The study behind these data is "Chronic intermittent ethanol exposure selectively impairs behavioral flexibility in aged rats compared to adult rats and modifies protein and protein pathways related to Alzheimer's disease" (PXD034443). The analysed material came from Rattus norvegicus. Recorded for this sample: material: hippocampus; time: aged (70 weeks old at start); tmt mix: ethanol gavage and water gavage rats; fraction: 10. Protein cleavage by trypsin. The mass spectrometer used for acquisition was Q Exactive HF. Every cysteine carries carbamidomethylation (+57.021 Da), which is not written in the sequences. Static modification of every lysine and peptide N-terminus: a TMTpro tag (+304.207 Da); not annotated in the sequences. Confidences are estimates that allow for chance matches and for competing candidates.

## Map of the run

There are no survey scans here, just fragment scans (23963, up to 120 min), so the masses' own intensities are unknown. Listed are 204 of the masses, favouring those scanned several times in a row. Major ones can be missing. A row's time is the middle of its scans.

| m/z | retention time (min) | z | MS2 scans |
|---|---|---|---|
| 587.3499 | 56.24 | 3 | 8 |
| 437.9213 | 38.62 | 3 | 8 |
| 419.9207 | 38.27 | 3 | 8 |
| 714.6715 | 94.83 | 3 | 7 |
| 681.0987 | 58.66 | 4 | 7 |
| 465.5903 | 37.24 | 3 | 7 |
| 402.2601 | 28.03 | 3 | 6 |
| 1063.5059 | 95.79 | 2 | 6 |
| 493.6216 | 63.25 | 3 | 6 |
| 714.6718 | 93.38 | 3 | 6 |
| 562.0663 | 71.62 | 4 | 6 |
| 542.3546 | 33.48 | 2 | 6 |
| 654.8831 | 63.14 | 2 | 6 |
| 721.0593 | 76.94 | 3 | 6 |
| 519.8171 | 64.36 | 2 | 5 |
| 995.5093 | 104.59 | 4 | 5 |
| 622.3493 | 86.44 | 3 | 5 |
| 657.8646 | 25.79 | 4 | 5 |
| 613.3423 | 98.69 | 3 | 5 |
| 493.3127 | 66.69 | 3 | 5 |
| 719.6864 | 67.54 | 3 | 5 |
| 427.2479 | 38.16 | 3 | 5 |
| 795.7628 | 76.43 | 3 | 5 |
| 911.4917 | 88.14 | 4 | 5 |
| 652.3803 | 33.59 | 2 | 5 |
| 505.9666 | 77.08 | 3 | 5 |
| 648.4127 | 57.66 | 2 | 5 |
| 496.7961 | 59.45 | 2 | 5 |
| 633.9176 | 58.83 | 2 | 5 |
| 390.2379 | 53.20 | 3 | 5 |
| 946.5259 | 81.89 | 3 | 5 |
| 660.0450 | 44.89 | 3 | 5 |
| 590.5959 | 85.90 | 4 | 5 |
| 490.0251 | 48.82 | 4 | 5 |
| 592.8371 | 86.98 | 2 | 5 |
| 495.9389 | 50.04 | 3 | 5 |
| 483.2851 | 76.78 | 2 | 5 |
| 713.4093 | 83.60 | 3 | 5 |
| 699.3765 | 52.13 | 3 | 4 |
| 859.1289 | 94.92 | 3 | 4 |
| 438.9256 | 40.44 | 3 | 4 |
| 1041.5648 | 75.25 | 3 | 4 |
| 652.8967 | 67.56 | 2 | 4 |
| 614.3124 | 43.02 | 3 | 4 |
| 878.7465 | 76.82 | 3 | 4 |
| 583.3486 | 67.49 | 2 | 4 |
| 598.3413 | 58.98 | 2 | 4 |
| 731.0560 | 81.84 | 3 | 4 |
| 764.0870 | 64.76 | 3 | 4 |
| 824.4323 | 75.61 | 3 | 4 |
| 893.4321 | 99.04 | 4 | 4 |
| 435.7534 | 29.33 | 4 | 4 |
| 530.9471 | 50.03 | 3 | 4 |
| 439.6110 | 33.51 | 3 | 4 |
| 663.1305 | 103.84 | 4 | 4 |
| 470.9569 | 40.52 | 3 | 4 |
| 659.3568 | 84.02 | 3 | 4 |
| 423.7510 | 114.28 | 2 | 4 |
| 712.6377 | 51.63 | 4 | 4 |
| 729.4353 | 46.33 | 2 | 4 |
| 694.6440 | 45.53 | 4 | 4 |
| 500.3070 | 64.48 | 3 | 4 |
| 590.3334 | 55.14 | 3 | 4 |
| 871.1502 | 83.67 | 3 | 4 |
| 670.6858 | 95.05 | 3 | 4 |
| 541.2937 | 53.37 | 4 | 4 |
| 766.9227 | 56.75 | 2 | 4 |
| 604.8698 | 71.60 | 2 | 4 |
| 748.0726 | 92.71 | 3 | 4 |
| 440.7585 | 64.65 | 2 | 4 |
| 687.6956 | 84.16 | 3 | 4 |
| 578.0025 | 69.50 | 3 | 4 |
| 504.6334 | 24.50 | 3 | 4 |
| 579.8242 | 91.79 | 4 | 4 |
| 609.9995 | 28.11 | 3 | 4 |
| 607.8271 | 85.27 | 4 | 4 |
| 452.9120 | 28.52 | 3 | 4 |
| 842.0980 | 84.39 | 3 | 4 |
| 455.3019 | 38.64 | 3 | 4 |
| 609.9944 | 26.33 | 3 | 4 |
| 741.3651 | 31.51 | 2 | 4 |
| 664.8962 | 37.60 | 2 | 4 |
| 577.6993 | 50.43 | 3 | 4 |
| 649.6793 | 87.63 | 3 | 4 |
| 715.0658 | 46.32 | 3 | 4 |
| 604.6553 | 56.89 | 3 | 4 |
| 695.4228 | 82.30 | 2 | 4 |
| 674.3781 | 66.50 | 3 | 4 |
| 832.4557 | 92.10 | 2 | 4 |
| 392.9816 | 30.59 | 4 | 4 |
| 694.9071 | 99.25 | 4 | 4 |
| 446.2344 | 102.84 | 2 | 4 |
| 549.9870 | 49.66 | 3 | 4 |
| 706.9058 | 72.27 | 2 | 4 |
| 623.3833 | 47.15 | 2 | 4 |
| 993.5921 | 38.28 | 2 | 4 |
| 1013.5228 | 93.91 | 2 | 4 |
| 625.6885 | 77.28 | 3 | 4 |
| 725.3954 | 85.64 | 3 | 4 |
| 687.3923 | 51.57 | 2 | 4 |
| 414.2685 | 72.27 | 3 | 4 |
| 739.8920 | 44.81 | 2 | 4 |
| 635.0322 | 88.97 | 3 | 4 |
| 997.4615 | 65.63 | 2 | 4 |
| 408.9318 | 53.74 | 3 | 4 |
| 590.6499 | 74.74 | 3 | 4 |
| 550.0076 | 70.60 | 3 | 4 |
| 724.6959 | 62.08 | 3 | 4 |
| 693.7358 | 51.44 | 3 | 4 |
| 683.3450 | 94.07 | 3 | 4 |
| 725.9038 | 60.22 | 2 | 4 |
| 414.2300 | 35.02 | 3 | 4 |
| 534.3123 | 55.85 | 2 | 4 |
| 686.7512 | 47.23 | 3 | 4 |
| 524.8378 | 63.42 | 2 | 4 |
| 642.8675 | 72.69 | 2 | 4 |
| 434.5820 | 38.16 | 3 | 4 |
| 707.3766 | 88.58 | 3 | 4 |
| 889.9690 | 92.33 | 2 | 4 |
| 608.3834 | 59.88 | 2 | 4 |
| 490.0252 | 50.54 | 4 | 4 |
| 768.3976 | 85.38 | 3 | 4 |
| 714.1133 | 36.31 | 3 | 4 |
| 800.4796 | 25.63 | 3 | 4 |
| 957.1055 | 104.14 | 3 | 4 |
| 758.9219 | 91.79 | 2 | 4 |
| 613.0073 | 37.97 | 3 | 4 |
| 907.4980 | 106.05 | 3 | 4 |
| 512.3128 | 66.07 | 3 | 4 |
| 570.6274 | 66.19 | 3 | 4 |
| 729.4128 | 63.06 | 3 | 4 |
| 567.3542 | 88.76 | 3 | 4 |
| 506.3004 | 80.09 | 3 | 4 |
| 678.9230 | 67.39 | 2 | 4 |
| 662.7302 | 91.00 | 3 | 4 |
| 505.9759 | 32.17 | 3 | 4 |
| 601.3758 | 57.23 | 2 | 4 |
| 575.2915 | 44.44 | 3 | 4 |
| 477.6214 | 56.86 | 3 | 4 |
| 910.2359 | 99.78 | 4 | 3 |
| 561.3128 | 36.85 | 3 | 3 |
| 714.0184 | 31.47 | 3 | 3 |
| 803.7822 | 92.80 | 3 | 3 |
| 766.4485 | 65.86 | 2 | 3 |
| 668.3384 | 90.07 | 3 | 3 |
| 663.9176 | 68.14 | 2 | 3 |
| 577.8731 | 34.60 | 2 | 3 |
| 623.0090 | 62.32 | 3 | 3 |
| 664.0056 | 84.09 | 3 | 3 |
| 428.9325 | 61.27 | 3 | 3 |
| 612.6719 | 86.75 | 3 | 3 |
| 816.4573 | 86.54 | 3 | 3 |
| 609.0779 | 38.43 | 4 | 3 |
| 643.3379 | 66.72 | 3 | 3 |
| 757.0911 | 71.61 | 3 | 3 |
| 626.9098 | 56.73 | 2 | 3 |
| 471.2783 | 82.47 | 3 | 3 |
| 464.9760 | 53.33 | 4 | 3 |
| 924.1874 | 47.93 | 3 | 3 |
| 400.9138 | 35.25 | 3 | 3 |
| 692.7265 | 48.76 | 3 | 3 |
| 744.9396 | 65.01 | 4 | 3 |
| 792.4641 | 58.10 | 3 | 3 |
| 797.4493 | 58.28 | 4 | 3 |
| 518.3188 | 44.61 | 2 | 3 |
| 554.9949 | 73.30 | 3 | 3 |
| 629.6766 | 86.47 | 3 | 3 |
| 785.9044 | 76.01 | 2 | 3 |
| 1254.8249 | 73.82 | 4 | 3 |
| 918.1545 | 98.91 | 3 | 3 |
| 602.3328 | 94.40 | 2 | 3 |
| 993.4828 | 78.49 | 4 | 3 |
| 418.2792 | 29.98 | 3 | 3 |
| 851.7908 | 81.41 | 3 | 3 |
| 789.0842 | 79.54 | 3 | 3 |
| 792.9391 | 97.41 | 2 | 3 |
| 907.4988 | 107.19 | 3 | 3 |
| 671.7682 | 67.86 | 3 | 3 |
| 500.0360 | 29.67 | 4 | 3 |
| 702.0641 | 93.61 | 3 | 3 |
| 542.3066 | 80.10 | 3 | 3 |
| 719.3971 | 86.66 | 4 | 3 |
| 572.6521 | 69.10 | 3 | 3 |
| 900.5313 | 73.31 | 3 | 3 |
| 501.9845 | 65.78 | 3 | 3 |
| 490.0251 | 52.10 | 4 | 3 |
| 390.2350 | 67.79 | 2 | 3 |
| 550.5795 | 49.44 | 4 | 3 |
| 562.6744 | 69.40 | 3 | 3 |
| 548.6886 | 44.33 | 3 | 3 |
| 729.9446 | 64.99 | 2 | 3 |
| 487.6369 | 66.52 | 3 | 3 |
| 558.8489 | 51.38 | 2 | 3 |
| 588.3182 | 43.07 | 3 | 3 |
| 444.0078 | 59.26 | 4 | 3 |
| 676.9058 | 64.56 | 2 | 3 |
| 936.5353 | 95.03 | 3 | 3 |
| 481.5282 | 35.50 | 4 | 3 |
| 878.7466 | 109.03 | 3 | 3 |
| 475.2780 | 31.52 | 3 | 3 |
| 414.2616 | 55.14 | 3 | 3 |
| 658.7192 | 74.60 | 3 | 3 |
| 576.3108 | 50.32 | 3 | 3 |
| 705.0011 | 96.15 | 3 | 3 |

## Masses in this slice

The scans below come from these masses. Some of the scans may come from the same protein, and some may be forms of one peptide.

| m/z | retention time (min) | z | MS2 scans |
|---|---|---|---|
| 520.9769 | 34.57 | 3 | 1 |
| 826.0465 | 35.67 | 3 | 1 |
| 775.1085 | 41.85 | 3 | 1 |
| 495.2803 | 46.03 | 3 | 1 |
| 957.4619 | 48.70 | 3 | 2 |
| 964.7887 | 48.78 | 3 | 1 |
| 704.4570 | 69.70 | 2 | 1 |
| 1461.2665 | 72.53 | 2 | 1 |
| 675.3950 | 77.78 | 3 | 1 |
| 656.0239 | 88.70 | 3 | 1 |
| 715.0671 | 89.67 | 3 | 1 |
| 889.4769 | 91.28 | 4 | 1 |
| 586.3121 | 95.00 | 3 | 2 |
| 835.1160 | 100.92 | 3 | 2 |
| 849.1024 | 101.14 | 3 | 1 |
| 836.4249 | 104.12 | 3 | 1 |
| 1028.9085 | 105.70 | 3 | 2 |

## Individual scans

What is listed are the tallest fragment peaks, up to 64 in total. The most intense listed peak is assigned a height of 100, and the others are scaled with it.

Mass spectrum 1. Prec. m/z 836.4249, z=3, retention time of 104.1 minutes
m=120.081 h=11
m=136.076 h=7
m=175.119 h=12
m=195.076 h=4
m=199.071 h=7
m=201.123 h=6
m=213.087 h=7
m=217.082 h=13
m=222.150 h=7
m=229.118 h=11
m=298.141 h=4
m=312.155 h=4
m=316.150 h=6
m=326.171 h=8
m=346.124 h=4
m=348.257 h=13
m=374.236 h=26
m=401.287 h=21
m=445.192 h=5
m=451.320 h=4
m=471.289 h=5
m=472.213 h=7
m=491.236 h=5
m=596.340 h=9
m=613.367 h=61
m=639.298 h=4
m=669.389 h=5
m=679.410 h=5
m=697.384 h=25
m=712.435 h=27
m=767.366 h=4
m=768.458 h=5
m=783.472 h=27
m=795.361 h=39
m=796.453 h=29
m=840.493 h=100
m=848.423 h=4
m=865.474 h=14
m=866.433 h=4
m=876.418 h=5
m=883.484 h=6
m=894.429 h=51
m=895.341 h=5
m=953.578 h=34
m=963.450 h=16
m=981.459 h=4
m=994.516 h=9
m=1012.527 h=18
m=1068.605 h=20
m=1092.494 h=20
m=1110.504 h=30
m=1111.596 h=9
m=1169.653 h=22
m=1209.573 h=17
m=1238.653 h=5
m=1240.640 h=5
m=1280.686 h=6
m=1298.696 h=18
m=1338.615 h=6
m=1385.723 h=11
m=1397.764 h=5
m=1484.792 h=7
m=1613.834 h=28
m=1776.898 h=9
Putative IDs:
1. S[Phospho]PPEVSEVETDLGAVPDLLR (0.99)
From: Rab3 GTPase-activating protein non-catalytic subunit (Rab3gap2, Q5U1Z0)
Fragment matches: 175.119 -> y1; 199.071 -> int SE-H2O; 201.123 -> int EV-CO; 213.087 -> int PD; 217.082 -> int SE; 229.118 -> int EV; 298.141 -> int EVS-H2O; 312.155 -> int VPD; 316.150 -> int EVS; 326.171 -> int PEV; 346.124 -> int ETD; 401.287 -> y3; 445.192 -> int EVSE; 471.289 -> b2-H3PO4; 472.213 -> b1; 596.340 -> y5-NH3; 613.367 -> y5; 639.298 -> int PPEVSE; 697.384 -> b4-H3PO4; 712.435 -> y6; 767.366 -> a4; 783.472 -> y7; 795.361 -> b4; 796.453 -> b5-H3PO4; 840.493 -> y8; 866.433 -> a5; 876.418 -> b5-H2O; 883.484 -> b6-H3PO4; 894.429 -> b5; 953.578 -> y9; 963.450 -> b6-H2O; 981.459 -> b6; 1012.527 -> b7-H3PO4; 1068.605 -> y10; 1092.494 -> b7-H2O; 1110.504 -> b7; 1111.596 -> b8-H3PO4; 1169.653 -> y11; 1209.573 -> b8; 1240.640 -> b9-H3PO4; 1280.686 -> y12-H2O; 1298.696 -> y12; 1338.615 -> b9; 1397.764 -> y13; 1613.834 -> y15

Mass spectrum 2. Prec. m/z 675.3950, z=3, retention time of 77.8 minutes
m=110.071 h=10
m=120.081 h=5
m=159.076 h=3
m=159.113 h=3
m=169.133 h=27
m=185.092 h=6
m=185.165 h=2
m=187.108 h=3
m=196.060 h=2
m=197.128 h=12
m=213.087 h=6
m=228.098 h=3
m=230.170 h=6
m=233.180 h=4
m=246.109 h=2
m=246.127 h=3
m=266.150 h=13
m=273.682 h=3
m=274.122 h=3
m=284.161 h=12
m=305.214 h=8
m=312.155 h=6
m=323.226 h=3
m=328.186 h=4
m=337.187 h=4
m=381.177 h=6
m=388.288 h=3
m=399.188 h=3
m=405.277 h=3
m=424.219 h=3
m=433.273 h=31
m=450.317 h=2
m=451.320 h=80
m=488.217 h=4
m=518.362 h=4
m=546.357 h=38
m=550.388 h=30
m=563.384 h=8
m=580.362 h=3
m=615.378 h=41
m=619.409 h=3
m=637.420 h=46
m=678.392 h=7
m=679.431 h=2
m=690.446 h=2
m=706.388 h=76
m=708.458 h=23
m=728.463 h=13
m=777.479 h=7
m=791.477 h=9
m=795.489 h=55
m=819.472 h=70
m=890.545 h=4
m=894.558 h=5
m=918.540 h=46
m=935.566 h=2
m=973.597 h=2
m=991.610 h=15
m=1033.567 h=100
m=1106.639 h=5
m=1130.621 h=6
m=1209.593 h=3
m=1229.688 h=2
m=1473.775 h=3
Putative IDs:
1. QICLVDPVSASVK (0.99)
From: Rab3 GTPase-activating protein non-catalytic subunit (Rab3gap2, Q5U1Z0)
Fragment matches: 159.076 -> int SA; 159.113 -> int VS-CO; 169.133 -> int PV-CO; 185.092 -> int DP-CO; 187.108 -> int VS; 197.128 -> int PV; 213.087 -> int DP; 228.098 -> int SAS-H2O; 246.109 -> int SAS; 246.127 -> int IC-CO; 266.150 -> int PVS-H2O; 274.122 -> int IC; 284.161 -> int PVS; 305.214 -> intact tag; 312.155 -> int VDP; 328.186 -> int LVD; 399.188 -> int DPVS; 405.277 -> a1; 433.273 -> b1; 451.320 -> y1; 488.217 -> int CLVD; 518.362 -> a2; 546.357 -> b2; 550.388 -> y2; 619.409 -> y3-H2O; 637.420 -> y3; 678.392 -> a3; 690.446 -> y4-H2O; 706.388 -> b3; 708.458 -> y4; 777.479 -> y5-H2O; 791.477 -> a4; 795.489 -> y5; 819.472 -> b4; 890.545 -> a5; 894.558 -> y6; 918.540 -> b5; 973.597 -> y7-H2O; 991.610 -> y7; 1033.567 -> b6; 1106.639 -> y8; 1130.621 -> b7; 1229.688 -> b8

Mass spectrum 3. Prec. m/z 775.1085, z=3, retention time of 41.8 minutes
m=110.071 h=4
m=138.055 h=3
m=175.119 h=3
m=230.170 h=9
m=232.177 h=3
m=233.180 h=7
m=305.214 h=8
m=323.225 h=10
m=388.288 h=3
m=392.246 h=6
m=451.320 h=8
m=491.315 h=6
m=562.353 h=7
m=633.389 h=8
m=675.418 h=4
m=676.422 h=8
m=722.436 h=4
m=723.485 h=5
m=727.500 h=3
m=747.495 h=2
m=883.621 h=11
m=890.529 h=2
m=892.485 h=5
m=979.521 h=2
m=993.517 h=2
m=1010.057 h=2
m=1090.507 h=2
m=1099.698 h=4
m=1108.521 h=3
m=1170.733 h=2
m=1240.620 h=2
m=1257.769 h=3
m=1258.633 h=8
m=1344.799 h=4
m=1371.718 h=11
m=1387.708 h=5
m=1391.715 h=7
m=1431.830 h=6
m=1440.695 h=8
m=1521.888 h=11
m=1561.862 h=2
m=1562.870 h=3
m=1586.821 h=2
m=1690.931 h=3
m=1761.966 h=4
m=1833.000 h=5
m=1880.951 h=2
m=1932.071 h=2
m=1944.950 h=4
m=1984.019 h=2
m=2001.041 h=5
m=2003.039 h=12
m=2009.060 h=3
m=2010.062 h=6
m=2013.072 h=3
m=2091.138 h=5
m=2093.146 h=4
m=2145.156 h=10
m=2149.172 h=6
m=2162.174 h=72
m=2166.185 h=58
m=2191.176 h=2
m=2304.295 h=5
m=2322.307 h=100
Putative IDs:
1. SVAAQMSSSATDKK (0.99)
From: Rab3 GTPase-activating protein non-catalytic subunit (Rab3gap2, Q5U1Z0)
Fragment matches: 305.214 -> intact tag; 392.246 -> b1; 451.320 -> y1; 491.315 -> b2; 562.353 -> b3; 633.389 -> b4; 883.621 -> y2; 892.485 -> b6; 979.521 -> b7; 1099.698 -> y4; 1170.733 -> y5; 1257.769 -> y6; 1344.799 -> y7; 1431.830 -> y8; 1440.695 -> b12; 1562.870 -> y9; 1690.931 -> y10; 1761.966 -> y11; 1833.000 -> y12; 1932.071 -> y13

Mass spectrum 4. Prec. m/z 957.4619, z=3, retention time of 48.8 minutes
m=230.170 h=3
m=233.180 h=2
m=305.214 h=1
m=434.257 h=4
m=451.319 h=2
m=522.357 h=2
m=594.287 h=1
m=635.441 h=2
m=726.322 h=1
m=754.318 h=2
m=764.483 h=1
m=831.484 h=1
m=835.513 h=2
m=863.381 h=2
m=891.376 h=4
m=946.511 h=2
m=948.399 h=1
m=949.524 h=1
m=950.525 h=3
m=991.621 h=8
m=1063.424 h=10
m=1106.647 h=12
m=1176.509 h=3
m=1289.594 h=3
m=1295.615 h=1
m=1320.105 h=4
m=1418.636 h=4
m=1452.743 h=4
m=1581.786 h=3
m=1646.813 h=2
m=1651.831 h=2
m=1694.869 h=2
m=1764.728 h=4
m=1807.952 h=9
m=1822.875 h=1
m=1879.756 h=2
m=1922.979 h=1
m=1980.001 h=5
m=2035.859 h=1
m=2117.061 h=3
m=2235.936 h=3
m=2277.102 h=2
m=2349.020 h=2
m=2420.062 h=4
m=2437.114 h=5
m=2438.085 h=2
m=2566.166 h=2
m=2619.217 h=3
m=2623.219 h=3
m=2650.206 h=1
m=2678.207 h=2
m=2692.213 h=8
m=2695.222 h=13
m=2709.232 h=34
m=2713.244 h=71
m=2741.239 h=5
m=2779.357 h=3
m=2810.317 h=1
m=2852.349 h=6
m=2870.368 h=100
Putative IDs:
1. ECCHGDLLECADDRAELAK (0.99)
From: Albumin (Alb, P02770)
Fragment matches: 305.214 -> intact tag; 434.257 -> b1; 451.319 -> y1; 522.357 -> y2; 594.287 -> b2; 635.441 -> y3; 726.322 -> a3; 754.318 -> b3; 764.483 -> y4; 835.513 -> y5; 863.381 -> a4; 891.376 -> b4; 948.399 -> b5; 991.621 -> y6; 1063.424 -> b6; 1106.647 -> y7; 1176.509 -> b7; 1289.594 -> b8; 1418.636 -> b9; 1452.743 -> y10; 1581.786 -> y11; 1694.869 -> y12; 1764.728 -> b12; 1807.952 -> y13; 1879.756 -> b13; 1922.979 -> y14; 1980.001 -> y15; 2035.859 -> b14; 2117.061 -> y16; 2235.936 -> b16; 2277.102 -> y17; 2349.020 -> b17; 2420.062 -> b18; 2437.114 -> y18; 2870.368 -> precursor

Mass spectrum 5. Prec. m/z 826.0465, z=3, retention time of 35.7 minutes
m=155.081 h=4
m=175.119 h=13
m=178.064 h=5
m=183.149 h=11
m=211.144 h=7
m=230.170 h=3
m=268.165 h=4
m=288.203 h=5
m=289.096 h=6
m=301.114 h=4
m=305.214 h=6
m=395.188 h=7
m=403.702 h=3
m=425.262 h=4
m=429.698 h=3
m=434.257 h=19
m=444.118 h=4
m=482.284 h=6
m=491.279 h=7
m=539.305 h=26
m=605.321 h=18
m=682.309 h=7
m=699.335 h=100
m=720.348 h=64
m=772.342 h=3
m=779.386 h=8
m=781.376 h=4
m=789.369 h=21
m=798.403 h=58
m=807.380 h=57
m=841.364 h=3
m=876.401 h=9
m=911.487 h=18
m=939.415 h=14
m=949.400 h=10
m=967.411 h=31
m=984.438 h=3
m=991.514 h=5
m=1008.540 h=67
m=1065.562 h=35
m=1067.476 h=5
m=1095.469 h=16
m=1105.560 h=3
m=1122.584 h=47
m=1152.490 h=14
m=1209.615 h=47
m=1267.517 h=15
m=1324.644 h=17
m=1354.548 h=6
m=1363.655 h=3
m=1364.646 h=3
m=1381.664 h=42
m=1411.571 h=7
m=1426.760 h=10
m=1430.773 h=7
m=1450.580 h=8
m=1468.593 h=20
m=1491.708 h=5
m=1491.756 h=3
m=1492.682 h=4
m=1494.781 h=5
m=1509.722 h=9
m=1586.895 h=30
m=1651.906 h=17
Putative IDs:
1. EGNDSCQGDSGGPLVCGGHLR (0.99)
From: Kallikrein i (Klk6, A0A1R3UDT9)
Fragment matches: 155.081 -> int GP; 175.119 -> y1; 183.149 -> int PL-CO; 211.144 -> int PL; 268.165 -> int GPL; 288.203 -> y2; 289.096 -> int CQ; 301.114 -> int QGD; 305.214 -> intact tag; 425.262 -> y3; 434.257 -> b1; 482.284 -> y4; 491.279 -> b2; 539.305 -> y5; 605.321 -> b3; 682.309 -> y6-NH3; 699.335 -> y6; 720.348 -> b4; 779.386 -> a5; 781.376 -> y7-NH3; 789.369 -> b5-H2O; 798.403 -> y7; 807.380 -> b5; 911.487 -> y8; 939.415 -> a6; 949.400 -> b6-H2O; 967.411 -> b6; 991.514 -> y9-NH3; 1008.540 -> y9; 1065.562 -> y10; 1067.476 -> a7; 1095.469 -> b7; 1105.560 -> y11-NH3; 1122.584 -> y11; 1152.490 -> b8; 1209.615 -> y12; 1267.517 -> b9; 1324.644 -> y13; 1354.548 -> b10; 1363.655 -> y14-H2O; 1364.646 -> y14-NH3; 1381.664 -> y14; 1411.571 -> b11; 1450.580 -> b12-H2O; 1468.593 -> b12; 1491.708 -> y15-H2O; 1509.722 -> y15

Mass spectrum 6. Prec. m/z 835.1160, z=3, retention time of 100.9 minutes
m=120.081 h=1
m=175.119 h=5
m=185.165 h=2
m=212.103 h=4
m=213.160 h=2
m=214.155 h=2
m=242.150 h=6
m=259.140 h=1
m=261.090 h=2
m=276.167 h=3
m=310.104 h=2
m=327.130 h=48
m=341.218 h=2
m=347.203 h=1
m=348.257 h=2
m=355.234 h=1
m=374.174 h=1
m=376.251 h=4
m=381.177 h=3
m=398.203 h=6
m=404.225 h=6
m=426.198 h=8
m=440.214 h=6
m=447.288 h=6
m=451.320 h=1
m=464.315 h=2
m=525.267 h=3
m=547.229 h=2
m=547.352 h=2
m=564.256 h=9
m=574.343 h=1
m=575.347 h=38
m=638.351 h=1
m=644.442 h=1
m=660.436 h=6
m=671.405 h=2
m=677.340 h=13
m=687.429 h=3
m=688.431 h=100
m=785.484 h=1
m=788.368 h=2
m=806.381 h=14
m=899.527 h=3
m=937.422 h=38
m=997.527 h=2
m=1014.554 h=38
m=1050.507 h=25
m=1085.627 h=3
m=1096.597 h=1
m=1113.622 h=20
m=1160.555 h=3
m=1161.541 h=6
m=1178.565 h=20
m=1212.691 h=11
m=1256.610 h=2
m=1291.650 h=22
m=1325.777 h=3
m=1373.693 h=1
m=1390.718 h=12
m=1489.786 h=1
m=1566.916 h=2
Putative IDs:
1. AAQLPNDVVLQIMELCGATR (0.99)
From: RALBP1 associated Eps domain containing 1 (Reps1, A0ABK0LDV5)
Fragment matches: 175.119 -> y1; 185.165 -> int VL-CO; 212.103 -> int PN; 213.160 -> int VL; 214.155 -> int QL-CO; 242.150 -> int QL; 259.140 -> y2-NH3; 261.090 -> int ME; 276.167 -> y2; 327.130 -> int PND; 341.218 -> int VLQ; 347.203 -> y3; 348.257 -> a1; 355.234 -> int LQI; 374.174 -> int IME; 376.251 -> b1; 404.225 -> y4; 426.198 -> int PNDV; 440.214 -> int LPND; 447.288 -> b2; 525.267 -> int PNDVV; 547.229 -> y5-NH3; 547.352 -> a3; 564.256 -> y5; 575.347 -> b3; 638.351 -> int PNDVVL; 660.436 -> a4; 671.405 -> b4-NH3; 677.340 -> y6; 688.431 -> b4; 785.484 -> b5; 788.368 -> y7-H2O; 806.381 -> y7; 899.527 -> b6; 937.422 -> y8; 997.527 -> b7-NH3; 1014.554 -> b7; 1050.507 -> y9; 1085.627 -> a8; 1096.597 -> b8-NH3; 1113.622 -> b8; 1160.555 -> y10-H2O; 1161.541 -> y10-NH3; 1178.565 -> y10; 1212.691 -> b9; 1291.650 -> y11; 1325.777 -> b10; 1373.693 -> y12-NH3; 1390.718 -> y12; 1489.786 -> y13; 1566.916 -> b12

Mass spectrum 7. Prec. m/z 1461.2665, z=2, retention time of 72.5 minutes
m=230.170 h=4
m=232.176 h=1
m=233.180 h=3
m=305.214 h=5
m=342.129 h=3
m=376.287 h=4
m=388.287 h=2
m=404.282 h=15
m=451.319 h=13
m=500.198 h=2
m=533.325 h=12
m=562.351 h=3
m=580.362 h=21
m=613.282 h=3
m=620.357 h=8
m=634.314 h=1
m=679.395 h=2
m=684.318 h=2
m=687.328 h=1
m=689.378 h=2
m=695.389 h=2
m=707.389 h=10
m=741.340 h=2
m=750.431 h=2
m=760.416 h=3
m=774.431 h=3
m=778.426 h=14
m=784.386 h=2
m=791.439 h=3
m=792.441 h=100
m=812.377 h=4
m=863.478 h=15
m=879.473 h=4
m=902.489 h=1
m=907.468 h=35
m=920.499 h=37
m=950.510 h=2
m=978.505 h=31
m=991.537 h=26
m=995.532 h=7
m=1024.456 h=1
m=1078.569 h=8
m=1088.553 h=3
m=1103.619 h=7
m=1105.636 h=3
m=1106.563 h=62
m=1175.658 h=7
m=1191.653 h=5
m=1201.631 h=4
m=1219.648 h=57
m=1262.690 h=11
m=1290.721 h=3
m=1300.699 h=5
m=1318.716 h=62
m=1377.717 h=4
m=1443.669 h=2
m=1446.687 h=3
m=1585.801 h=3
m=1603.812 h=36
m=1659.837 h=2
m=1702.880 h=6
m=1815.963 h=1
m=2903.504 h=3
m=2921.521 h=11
Putative IDs:
1. VESSAEAQIVPEDSALAGAPDEK (0.99)
From: Microtubule-associated protein (Map2, A0A8I6GHK9)
Fragment matches: 305.214 -> intact tag; 342.129 -> int PED; 376.287 -> a1; 404.282 -> b1; 451.319 -> y1; 500.198 -> int PEDSA; 533.325 -> b2; 562.351 -> y2-H2O; 580.362 -> y2; 613.282 -> int PEDSAL; 620.357 -> b3; 679.395 -> a4; 689.378 -> b4-H2O; 695.389 -> y3; 707.389 -> b4; 750.431 -> a5; 760.416 -> b5-H2O; 774.431 -> y4-H2O; 778.426 -> b5; 792.441 -> y4; 863.478 -> y5; 879.473 -> a6; 902.489 -> y6-H2O; 907.468 -> b6; 920.499 -> y6; 950.510 -> a7; 978.505 -> b7; 991.537 -> y7; 1078.569 -> a8; 1088.553 -> b8-H2O; 1106.563 -> b8; 1175.658 -> y9; 1191.653 -> a9; 1201.631 -> b9-H2O; 1219.648 -> b9; 1262.690 -> y10; 1290.721 -> a10; 1300.699 -> b10-H2O; 1318.716 -> b10; 1377.717 -> y11; 1585.801 -> y13-H2O; 1603.812 -> y13; 1659.837 -> b13; 1702.880 -> y14; 1815.963 -> y15; 2921.521 -> precursor

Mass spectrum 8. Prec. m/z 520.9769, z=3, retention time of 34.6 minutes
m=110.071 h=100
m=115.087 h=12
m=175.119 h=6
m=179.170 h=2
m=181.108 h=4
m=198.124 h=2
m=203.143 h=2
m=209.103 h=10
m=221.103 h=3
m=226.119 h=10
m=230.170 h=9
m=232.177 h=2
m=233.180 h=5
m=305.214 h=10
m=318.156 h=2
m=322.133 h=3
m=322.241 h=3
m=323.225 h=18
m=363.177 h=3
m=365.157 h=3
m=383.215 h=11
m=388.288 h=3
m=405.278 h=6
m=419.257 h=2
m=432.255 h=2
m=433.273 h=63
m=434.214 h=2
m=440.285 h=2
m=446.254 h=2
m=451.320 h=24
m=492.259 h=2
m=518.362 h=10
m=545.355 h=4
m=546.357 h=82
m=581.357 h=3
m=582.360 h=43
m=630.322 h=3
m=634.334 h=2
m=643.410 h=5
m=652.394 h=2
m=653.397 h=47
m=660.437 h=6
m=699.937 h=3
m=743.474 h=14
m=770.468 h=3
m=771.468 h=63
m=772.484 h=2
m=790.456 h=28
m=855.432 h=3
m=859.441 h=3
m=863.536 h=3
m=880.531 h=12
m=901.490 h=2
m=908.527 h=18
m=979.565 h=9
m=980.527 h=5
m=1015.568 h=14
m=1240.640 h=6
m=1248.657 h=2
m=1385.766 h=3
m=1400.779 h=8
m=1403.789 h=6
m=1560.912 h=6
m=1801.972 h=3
Putative IDs:
1. QLPQHAMK (0.99)
From: Ubiquitin-protein ligase E3B (Ube3b, A6J202)
Fragment matches: 110.071 -> imm(H); 181.108 -> int HA-CO; 198.124 -> int PQ-CO; 209.103 -> int HA; 226.119 -> int PQ; 305.214 -> intact tag; 363.177 -> int PQH; 405.278 -> a1; 433.273 -> b1; 434.214 -> int PQHA; 446.254 -> b5-NH3++; 451.320 -> y1; 518.362 -> a2; 546.357 -> b2; 582.360 -> y2; 643.410 -> b3; 653.397 -> y3; 743.474 -> a4; 771.468 -> b4; 790.456 -> y4; 880.531 -> a5; 901.490 -> y5-NH3; 908.527 -> b5; 979.565 -> b6; 1015.568 -> y6; 1560.912 -> precursor

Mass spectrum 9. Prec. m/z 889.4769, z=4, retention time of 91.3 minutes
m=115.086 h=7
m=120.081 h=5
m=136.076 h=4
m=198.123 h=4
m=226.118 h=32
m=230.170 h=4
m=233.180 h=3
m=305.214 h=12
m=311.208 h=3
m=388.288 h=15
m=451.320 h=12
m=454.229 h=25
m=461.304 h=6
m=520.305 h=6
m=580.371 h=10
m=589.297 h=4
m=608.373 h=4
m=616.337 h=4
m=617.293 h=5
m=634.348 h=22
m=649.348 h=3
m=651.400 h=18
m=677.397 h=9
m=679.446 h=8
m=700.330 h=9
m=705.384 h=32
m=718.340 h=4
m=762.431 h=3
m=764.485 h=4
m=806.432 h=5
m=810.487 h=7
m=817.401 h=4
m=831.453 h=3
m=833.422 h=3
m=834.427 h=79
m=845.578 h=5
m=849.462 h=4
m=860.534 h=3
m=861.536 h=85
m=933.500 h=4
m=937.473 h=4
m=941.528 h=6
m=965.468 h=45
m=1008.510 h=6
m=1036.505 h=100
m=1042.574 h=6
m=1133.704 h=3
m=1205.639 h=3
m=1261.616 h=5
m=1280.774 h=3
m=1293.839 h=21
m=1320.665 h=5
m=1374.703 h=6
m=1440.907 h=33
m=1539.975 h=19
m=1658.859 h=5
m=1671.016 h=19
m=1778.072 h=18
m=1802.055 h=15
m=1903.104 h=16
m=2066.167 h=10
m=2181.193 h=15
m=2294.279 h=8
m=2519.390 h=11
Putative IDs:
1. GGTNAEMAPQIDYTMMVFKPIAEK (0.99)
From: RNA 3'-terminal phosphate cyclase (Rtca, A0A8I6AF49)
Fragment matches: 120.081 -> imm(F); 136.076 -> imm(Y); 198.123 -> int PQ-CO; 226.118 -> int PQ; 305.214 -> intact tag; 451.320 -> y1; 454.229 -> int PQID; 520.305 -> b3; 616.337 -> b4-H2O; 617.293 -> int PQIDY; 634.348 -> b4; 651.400 -> y3; 679.446 -> int VFK; 705.384 -> b5; 718.340 -> int PQIDYT; 764.485 -> y4; 806.432 -> a6; 810.487 -> int MVFK; 817.401 -> b6-NH3; 834.427 -> b6; 861.536 -> y5; 937.473 -> a7; 965.468 -> b7; 1008.510 -> a8; 1036.505 -> b8; 1261.616 -> b10; 1293.839 -> y6; 1374.703 -> b11; 1440.907 -> y7; 1539.975 -> y8; 1671.016 -> y9; 1802.055 -> y10; 1903.104 -> y11; 2066.167 -> y12; 2181.193 -> y13; 2294.279 -> y14; 2519.390 -> y16

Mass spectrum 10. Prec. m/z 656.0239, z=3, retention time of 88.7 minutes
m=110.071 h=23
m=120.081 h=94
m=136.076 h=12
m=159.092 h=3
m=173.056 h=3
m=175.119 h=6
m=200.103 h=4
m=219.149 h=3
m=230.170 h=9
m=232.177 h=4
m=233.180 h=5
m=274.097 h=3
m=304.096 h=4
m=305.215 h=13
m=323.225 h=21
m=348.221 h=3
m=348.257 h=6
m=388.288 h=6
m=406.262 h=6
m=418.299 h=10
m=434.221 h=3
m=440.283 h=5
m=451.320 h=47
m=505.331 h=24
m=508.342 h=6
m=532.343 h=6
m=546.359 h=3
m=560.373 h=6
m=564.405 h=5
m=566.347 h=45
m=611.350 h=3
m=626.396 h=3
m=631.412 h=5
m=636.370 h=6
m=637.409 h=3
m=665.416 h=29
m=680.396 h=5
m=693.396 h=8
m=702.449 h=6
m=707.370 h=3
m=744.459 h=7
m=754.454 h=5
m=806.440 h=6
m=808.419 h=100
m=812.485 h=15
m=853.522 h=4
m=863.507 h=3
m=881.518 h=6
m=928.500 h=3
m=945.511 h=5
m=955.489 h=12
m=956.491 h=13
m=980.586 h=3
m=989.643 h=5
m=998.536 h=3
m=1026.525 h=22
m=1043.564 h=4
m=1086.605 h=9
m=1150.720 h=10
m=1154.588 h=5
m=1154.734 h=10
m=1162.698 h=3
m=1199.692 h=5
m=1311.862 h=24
Putative IDs:
1. TVMGDFAQFVDK (0.99)
From: Albumin (Alb, P02770)
Fragment matches: 120.081 -> imm(F); 173.056 -> int GD; 200.103 -> int AQ; 304.096 -> int MGD; 305.215 -> intact tag; 406.262 -> b1; 451.320 -> y1; 505.331 -> b2; 566.347 -> y2; 636.370 -> b3; 665.416 -> y3; 693.396 -> b4; 808.419 -> b5; 812.485 -> y4; 955.489 -> b6; 956.491 -> b6 isotope; 998.536 -> a7; 1026.525 -> b7; 1154.588 -> b8

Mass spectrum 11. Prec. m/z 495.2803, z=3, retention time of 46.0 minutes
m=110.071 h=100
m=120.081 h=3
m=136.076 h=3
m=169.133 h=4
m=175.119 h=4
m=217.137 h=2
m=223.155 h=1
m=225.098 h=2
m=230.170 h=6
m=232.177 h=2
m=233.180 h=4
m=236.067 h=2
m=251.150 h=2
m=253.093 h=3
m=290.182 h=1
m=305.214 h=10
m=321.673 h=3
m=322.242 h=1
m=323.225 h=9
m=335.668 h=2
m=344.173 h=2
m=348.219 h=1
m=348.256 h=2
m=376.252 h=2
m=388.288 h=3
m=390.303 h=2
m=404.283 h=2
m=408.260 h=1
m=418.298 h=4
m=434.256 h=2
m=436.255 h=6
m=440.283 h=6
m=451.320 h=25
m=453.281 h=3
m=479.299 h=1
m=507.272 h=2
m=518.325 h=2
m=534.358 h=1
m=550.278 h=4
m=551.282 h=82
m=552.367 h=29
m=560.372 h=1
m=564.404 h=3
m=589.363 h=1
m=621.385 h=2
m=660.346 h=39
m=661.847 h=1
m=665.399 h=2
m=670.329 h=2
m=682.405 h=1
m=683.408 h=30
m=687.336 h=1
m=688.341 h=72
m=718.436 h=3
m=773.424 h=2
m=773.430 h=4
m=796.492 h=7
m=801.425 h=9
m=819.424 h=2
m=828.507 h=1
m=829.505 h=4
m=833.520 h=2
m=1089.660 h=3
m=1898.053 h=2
Putative IDs:
1. MDHLMTK (0.99)
From: peptidylprolyl isomerase (Fkbp15, A0A8I6A7U0)
Fragment matches: 110.071 -> imm(H); 223.155 -> int HL-CO; 225.098 -> int DH-CO; 251.150 -> int HL; 253.093 -> int DH; 305.214 -> intact tag; 335.668 -> b3-H2O++; 408.260 -> a1; 436.255 -> b1; 451.320 -> y1; 534.358 -> y2-H2O; 551.282 -> b2; 552.367 -> y2; 660.346 -> a3; 665.399 -> y3-H2O; 670.329 -> b3-H2O; 683.408 -> y3; 688.341 -> b3; 773.430 -> a4; 796.492 -> y4; 801.425 -> b4

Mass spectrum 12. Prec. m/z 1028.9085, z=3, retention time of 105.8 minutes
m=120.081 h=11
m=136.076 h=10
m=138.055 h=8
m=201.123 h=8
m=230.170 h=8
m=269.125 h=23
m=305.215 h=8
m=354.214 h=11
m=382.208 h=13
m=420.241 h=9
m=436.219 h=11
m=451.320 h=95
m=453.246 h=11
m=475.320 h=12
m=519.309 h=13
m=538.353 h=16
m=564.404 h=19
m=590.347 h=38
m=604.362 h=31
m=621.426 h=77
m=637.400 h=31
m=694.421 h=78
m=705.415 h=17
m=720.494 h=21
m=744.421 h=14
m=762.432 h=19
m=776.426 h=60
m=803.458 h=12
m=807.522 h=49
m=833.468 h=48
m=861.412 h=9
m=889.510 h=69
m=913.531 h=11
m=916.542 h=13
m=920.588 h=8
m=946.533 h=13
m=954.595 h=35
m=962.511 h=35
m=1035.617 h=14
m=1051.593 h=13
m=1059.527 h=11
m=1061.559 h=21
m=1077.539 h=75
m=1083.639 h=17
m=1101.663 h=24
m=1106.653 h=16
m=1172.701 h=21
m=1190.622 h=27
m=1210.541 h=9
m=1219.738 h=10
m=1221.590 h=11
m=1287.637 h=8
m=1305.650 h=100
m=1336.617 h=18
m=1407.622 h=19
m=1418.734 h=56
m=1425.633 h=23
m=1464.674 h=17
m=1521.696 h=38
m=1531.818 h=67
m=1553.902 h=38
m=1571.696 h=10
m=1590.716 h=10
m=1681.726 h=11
Putative IDs:
1. GIETGAEDIDILPNGLAFFSVGLK (0.99)
From: Serum paraoxonase/arylesterase 2 (Pon2, Q6AXM8)
Fragment matches: 120.081 -> imm(F); 269.125 -> int PNG; 305.215 -> intact tag; 382.208 -> int LPNG; 451.320 -> y1; 453.246 -> int PNGLA; 475.320 -> b2; 564.404 -> y2; 604.362 -> b3; 621.426 -> y3; 705.415 -> b4; 720.494 -> y4; 744.421 -> b5-H2O; 762.432 -> b5; 807.522 -> y5; 833.468 -> b6; 954.595 -> y6; 962.511 -> b7; 1059.527 -> b8-H2O; 1077.539 -> b8; 1101.663 -> y7; 1172.701 -> y8; 1190.622 -> b9; 1287.637 -> b10-H2O; 1305.650 -> b10; 1418.734 -> b11; 1531.818 -> b12; 1553.902 -> y12

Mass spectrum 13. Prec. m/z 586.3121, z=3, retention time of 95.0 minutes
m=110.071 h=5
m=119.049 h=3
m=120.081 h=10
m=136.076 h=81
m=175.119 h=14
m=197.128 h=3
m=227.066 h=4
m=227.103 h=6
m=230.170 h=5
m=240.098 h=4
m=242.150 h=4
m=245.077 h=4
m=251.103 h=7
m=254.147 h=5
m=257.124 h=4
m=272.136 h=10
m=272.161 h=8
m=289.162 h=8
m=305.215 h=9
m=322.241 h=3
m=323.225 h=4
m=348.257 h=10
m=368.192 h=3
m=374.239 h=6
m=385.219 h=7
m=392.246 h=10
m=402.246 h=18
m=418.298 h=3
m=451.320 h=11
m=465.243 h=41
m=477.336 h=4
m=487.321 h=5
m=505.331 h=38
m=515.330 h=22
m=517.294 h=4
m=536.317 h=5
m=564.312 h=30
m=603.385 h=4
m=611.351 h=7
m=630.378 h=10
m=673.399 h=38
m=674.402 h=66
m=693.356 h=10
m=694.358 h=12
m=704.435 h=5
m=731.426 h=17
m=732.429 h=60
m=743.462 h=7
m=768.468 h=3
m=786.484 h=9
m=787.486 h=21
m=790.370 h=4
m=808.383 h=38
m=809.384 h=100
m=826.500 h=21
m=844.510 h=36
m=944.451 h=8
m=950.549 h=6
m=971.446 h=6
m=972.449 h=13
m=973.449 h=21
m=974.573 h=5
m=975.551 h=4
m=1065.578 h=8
Putative IDs:
1. CVEDYLSAILNR (0.99)
From: Albumin (Alb, P02770)
Fragment matches: 136.076 -> imm(Y); 175.119 -> y1; 272.136 -> y2-NH3; 272.161 -> int LSA; 289.162 -> y2; 305.215 -> intact tag; 385.219 -> y3-NH3; 402.246 -> y3; 465.243 -> b1; 515.330 -> y4; 536.317 -> a2; 564.312 -> b2; 673.399 -> y6; 693.356 -> b3; 768.468 -> y7-H2O; 786.484 -> y7; 790.370 -> b4-H2O; 808.383 -> b4; 971.446 -> b5

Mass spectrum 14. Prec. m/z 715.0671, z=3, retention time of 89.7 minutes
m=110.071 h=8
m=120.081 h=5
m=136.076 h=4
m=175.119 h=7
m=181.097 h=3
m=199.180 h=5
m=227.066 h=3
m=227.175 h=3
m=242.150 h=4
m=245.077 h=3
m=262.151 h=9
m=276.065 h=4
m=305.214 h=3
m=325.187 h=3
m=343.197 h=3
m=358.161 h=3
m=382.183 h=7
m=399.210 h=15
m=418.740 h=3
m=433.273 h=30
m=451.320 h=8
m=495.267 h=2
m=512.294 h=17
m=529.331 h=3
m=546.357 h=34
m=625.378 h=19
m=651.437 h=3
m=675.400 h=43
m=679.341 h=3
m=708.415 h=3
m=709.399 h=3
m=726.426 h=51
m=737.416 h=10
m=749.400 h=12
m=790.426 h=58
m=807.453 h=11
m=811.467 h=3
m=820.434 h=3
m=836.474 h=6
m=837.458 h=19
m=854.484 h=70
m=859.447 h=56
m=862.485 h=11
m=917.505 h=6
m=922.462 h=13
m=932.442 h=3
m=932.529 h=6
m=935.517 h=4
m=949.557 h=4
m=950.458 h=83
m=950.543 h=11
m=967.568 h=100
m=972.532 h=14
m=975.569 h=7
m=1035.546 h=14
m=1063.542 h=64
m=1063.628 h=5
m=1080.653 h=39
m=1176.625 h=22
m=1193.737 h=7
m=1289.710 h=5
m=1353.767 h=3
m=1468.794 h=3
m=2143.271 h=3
Putative IDs:
1. QLEDCLILQTLLHSR (0.99)
From: Rab3 GTPase-activating protein non-catalytic subunit (Rab3gap2, Q5U1Z0)
Fragment matches: 110.071 -> imm(H); 175.119 -> y1; 199.180 -> int LI-CO; 227.066 -> int ED-H2O; 227.175 -> int LI; 242.150 -> int LQ; 245.077 -> int ED; 262.151 -> y2; 276.065 -> int DC; 305.214 -> intact tag; 325.187 -> int LQT-H2O; 343.197 -> int LQT; 358.161 -> int LED; 382.183 -> y3-NH3; 399.210 -> y3; 418.740 -> y7-H2O++; 433.273 -> b1; 495.267 -> y4-NH3; 512.294 -> y4; 529.331 -> b2-NH3; 546.357 -> b2; 625.378 -> y5; 675.400 -> b3; 708.415 -> y6-H2O; 726.426 -> y6; 790.426 -> b4; 836.474 -> y7-H2O; 837.458 -> y7-NH3; 854.484 -> y7; 922.462 -> a5; 932.442 -> b5-H2O; 949.557 -> y8-H2O; 950.458 -> b5; 950.543 -> y8-NH3; 967.568 -> y8; 1035.546 -> a6; 1063.542 -> b6; 1063.628 -> y9-NH3; 1080.653 -> y9; 1176.625 -> b7; 1193.737 -> y10; 1289.710 -> b8; 1353.767 -> y11; 1468.794 -> y12

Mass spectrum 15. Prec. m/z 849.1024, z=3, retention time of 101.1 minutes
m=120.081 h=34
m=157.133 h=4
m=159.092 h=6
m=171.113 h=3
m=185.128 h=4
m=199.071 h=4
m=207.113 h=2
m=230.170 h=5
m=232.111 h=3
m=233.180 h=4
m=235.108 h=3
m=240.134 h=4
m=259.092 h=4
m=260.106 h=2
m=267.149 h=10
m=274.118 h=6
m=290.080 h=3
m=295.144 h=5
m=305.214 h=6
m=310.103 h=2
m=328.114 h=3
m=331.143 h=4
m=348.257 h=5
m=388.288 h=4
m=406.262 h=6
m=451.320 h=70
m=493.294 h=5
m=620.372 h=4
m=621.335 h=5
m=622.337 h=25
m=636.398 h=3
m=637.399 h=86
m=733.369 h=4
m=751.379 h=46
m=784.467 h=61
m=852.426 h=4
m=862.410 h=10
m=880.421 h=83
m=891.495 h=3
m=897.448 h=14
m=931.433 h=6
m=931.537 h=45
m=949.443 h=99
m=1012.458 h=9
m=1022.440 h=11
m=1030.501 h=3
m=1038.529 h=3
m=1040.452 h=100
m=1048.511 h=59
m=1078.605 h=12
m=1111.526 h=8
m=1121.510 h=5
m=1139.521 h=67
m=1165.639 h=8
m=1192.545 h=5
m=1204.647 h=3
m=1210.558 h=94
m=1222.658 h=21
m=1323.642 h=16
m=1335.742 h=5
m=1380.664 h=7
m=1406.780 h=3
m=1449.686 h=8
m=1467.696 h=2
Putative IDs:
1. TSEEECVALGSFFFWK (0.99)
From: Rab3 GTPase-activating protein non-catalytic subunit (Rab3gap2, Q5U1Z0)
Fragment matches: 120.081 -> imm(F); 157.133 -> int AL-CO; 159.092 -> imm(W); 171.113 -> int VA; 185.128 -> int AL; 207.113 -> int SF-CO; 232.111 -> int CV-CO; 235.108 -> int SF; 259.092 -> int EE; 260.106 -> int CV; 267.149 -> int FF-CO; 290.080 -> int EC; 295.144 -> int FF; 305.214 -> intact tag; 331.143 -> int CVA; 406.262 -> b1; 451.320 -> y1; 493.294 -> b2; 620.372 -> y2-NH3; 622.337 -> b3; 637.399 -> y2; 733.369 -> b4-H2O; 751.379 -> b4; 784.467 -> y3; 852.426 -> a5; 862.410 -> b5-H2O; 880.421 -> b5; 931.537 -> y4; 1012.458 -> a6; 1022.440 -> b6-H2O; 1040.452 -> b6; 1078.605 -> y5; 1111.526 -> a7; 1121.510 -> b7-H2O; 1139.521 -> b7; 1165.639 -> y6; 1192.545 -> b8-H2O; 1204.647 -> y7-H2O; 1210.558 -> b8; 1222.658 -> y7; 1323.642 -> b9; 1335.742 -> y8; 1380.664 -> b10; 1406.780 -> y9; 1449.686 -> b11-H2O; 1467.696 -> b11

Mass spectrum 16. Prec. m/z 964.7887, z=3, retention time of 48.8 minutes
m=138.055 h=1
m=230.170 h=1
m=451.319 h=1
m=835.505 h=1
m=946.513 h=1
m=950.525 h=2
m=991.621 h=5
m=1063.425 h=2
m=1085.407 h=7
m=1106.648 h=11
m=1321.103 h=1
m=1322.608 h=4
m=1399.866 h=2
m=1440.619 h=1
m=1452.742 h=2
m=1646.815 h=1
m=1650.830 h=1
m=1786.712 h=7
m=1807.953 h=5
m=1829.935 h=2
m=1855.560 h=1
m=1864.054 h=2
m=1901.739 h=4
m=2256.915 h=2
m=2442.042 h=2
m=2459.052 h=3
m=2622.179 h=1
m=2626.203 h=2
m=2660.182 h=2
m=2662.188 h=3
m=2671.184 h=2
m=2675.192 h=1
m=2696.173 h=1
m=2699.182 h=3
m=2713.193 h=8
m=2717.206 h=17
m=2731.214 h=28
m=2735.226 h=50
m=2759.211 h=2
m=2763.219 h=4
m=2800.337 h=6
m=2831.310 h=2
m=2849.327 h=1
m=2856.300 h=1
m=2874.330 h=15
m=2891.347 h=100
Putative IDs:
1. ECCHGDLLECADDRAELAK with a sodium ion in place of a proton (+21.982 Da) (unlocalised) (0.40)
2. something else (0.60)
From: Albumin (Alb, P02770), if the peptide is right
Fragment matches: 451.319 -> y1; 991.621 -> y6; 1085.407 -> b6; 1106.648 -> y7; 1440.619 -> b9; 1452.742 -> y10; 1786.712 -> b12; 1807.953 -> y13; 1901.739 -> b13; 2442.042 -> b18

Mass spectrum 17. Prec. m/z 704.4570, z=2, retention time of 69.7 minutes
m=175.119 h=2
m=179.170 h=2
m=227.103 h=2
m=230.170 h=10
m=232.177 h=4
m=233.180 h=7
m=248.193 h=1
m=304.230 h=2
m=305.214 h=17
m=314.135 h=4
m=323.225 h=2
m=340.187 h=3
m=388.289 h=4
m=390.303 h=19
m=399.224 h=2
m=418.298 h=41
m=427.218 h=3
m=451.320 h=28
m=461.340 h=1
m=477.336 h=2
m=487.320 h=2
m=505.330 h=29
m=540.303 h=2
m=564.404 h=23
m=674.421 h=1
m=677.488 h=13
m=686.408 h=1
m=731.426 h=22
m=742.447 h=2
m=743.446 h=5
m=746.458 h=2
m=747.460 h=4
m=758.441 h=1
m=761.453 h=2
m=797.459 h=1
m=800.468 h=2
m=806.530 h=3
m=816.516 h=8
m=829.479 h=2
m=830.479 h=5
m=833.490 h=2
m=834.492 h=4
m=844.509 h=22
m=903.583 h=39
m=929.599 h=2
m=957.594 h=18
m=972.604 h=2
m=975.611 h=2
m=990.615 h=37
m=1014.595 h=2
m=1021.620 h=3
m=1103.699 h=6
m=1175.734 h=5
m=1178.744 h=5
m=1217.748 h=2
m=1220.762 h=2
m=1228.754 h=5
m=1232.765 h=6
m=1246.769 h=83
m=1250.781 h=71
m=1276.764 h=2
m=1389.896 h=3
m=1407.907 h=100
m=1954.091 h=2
Putative IDs:
1. LSPELLK (0.70)
2. ISPEILK (0.30)
These differ only by I and L, which have the same mass.
From: Rab3 GTPase-activating protein non-catalytic subunit (Rab3gap2, Q5U1Z0)
Fragment matches (first sequence): 227.103 -> int PE; 305.214 -> intact tag; 314.135 -> int SPE; 340.187 -> int PEL; 390.303 -> a1; 418.298 -> b1; 427.218 -> int SPEL; 451.320 -> y1; 477.336 -> a2; 487.320 -> b2-H2O; 505.330 -> b2; 564.404 -> y2; 677.488 -> y3; 731.426 -> b4; 806.530 -> y4; 816.516 -> a5; 844.509 -> b5; 903.583 -> y5; 929.599 -> a6; 957.594 -> b6; 972.604 -> y6-H2O; 990.615 -> y6; 1407.907 -> precursor

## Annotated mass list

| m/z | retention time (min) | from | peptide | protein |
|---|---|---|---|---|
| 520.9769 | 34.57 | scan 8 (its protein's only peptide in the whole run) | QLPQHAMK | Ube3b (rests on one peptide) |
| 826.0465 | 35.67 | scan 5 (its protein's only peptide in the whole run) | EGNDSCQGDSGGPLVCGGHLR | Klk6 (rests on one peptide) |
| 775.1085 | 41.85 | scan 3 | SVAAQMSSSATDKK | Rab3gap2 |
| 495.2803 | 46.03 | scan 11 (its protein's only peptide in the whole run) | MDHLMTK | Fkbp15 (rests on one peptide) |
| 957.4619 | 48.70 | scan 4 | ECCHGDLLECADDRAELAK | Alb |
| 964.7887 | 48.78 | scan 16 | ECCHGDLLECADDRAELAK + a sodium ion in place of a proton (+21.982 Da) (site open) (only a guess) | Alb, if the peptide is right |
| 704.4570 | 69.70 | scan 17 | LSPELLK (I or L uncertain) | Rab3gap2 |
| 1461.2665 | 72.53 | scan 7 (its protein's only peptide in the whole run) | VESSAEAQIVPEDSALAGAPDEK | Map2 (rests on one peptide) |
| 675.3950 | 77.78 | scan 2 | QICLVDPVSASVK | Rab3gap2 |
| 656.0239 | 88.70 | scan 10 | TVMGDFAQFVDK | Alb |
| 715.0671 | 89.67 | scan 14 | QLEDCLILQTLLHSR | Rab3gap2 |
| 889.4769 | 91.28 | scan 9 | GGTNAEMAPQIDYTMMVFKPIAEK | Rtca |
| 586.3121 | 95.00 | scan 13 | CVEDYLSAILNR | Alb |
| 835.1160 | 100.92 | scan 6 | AAQLPNDVVLQIMELCGATR | Reps1 |
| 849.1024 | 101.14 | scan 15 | TSEEECVALGSFFFWK | Rab3gap2 |
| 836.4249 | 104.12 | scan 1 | S[Phospho]PPEVSEVETDLGAVPDLLR | Rab3gap2 |
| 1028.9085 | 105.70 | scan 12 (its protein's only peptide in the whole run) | GIETGAEDIDILPNGLAFFSVGLK | Pon2 (rests on one peptide) |

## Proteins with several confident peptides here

- Scans 1, 2, 3, 14, 15 and 17: 6 peptides of Rab3 GTPase-activating protein non-catalytic subunit (Rab3gap2, Q5U1Z0). These scans cover residues 519-531, 727-742, 844-857, 890-904, 949-955 and 976-995 of its 1386 residues.
- Scans 4, 10 and 13: 3 peptides of Albumin (Alb, P02770). These scans cover residues 268-286, 472-483 and 570-581 of its 608 residues. Scan 16 may belong here too.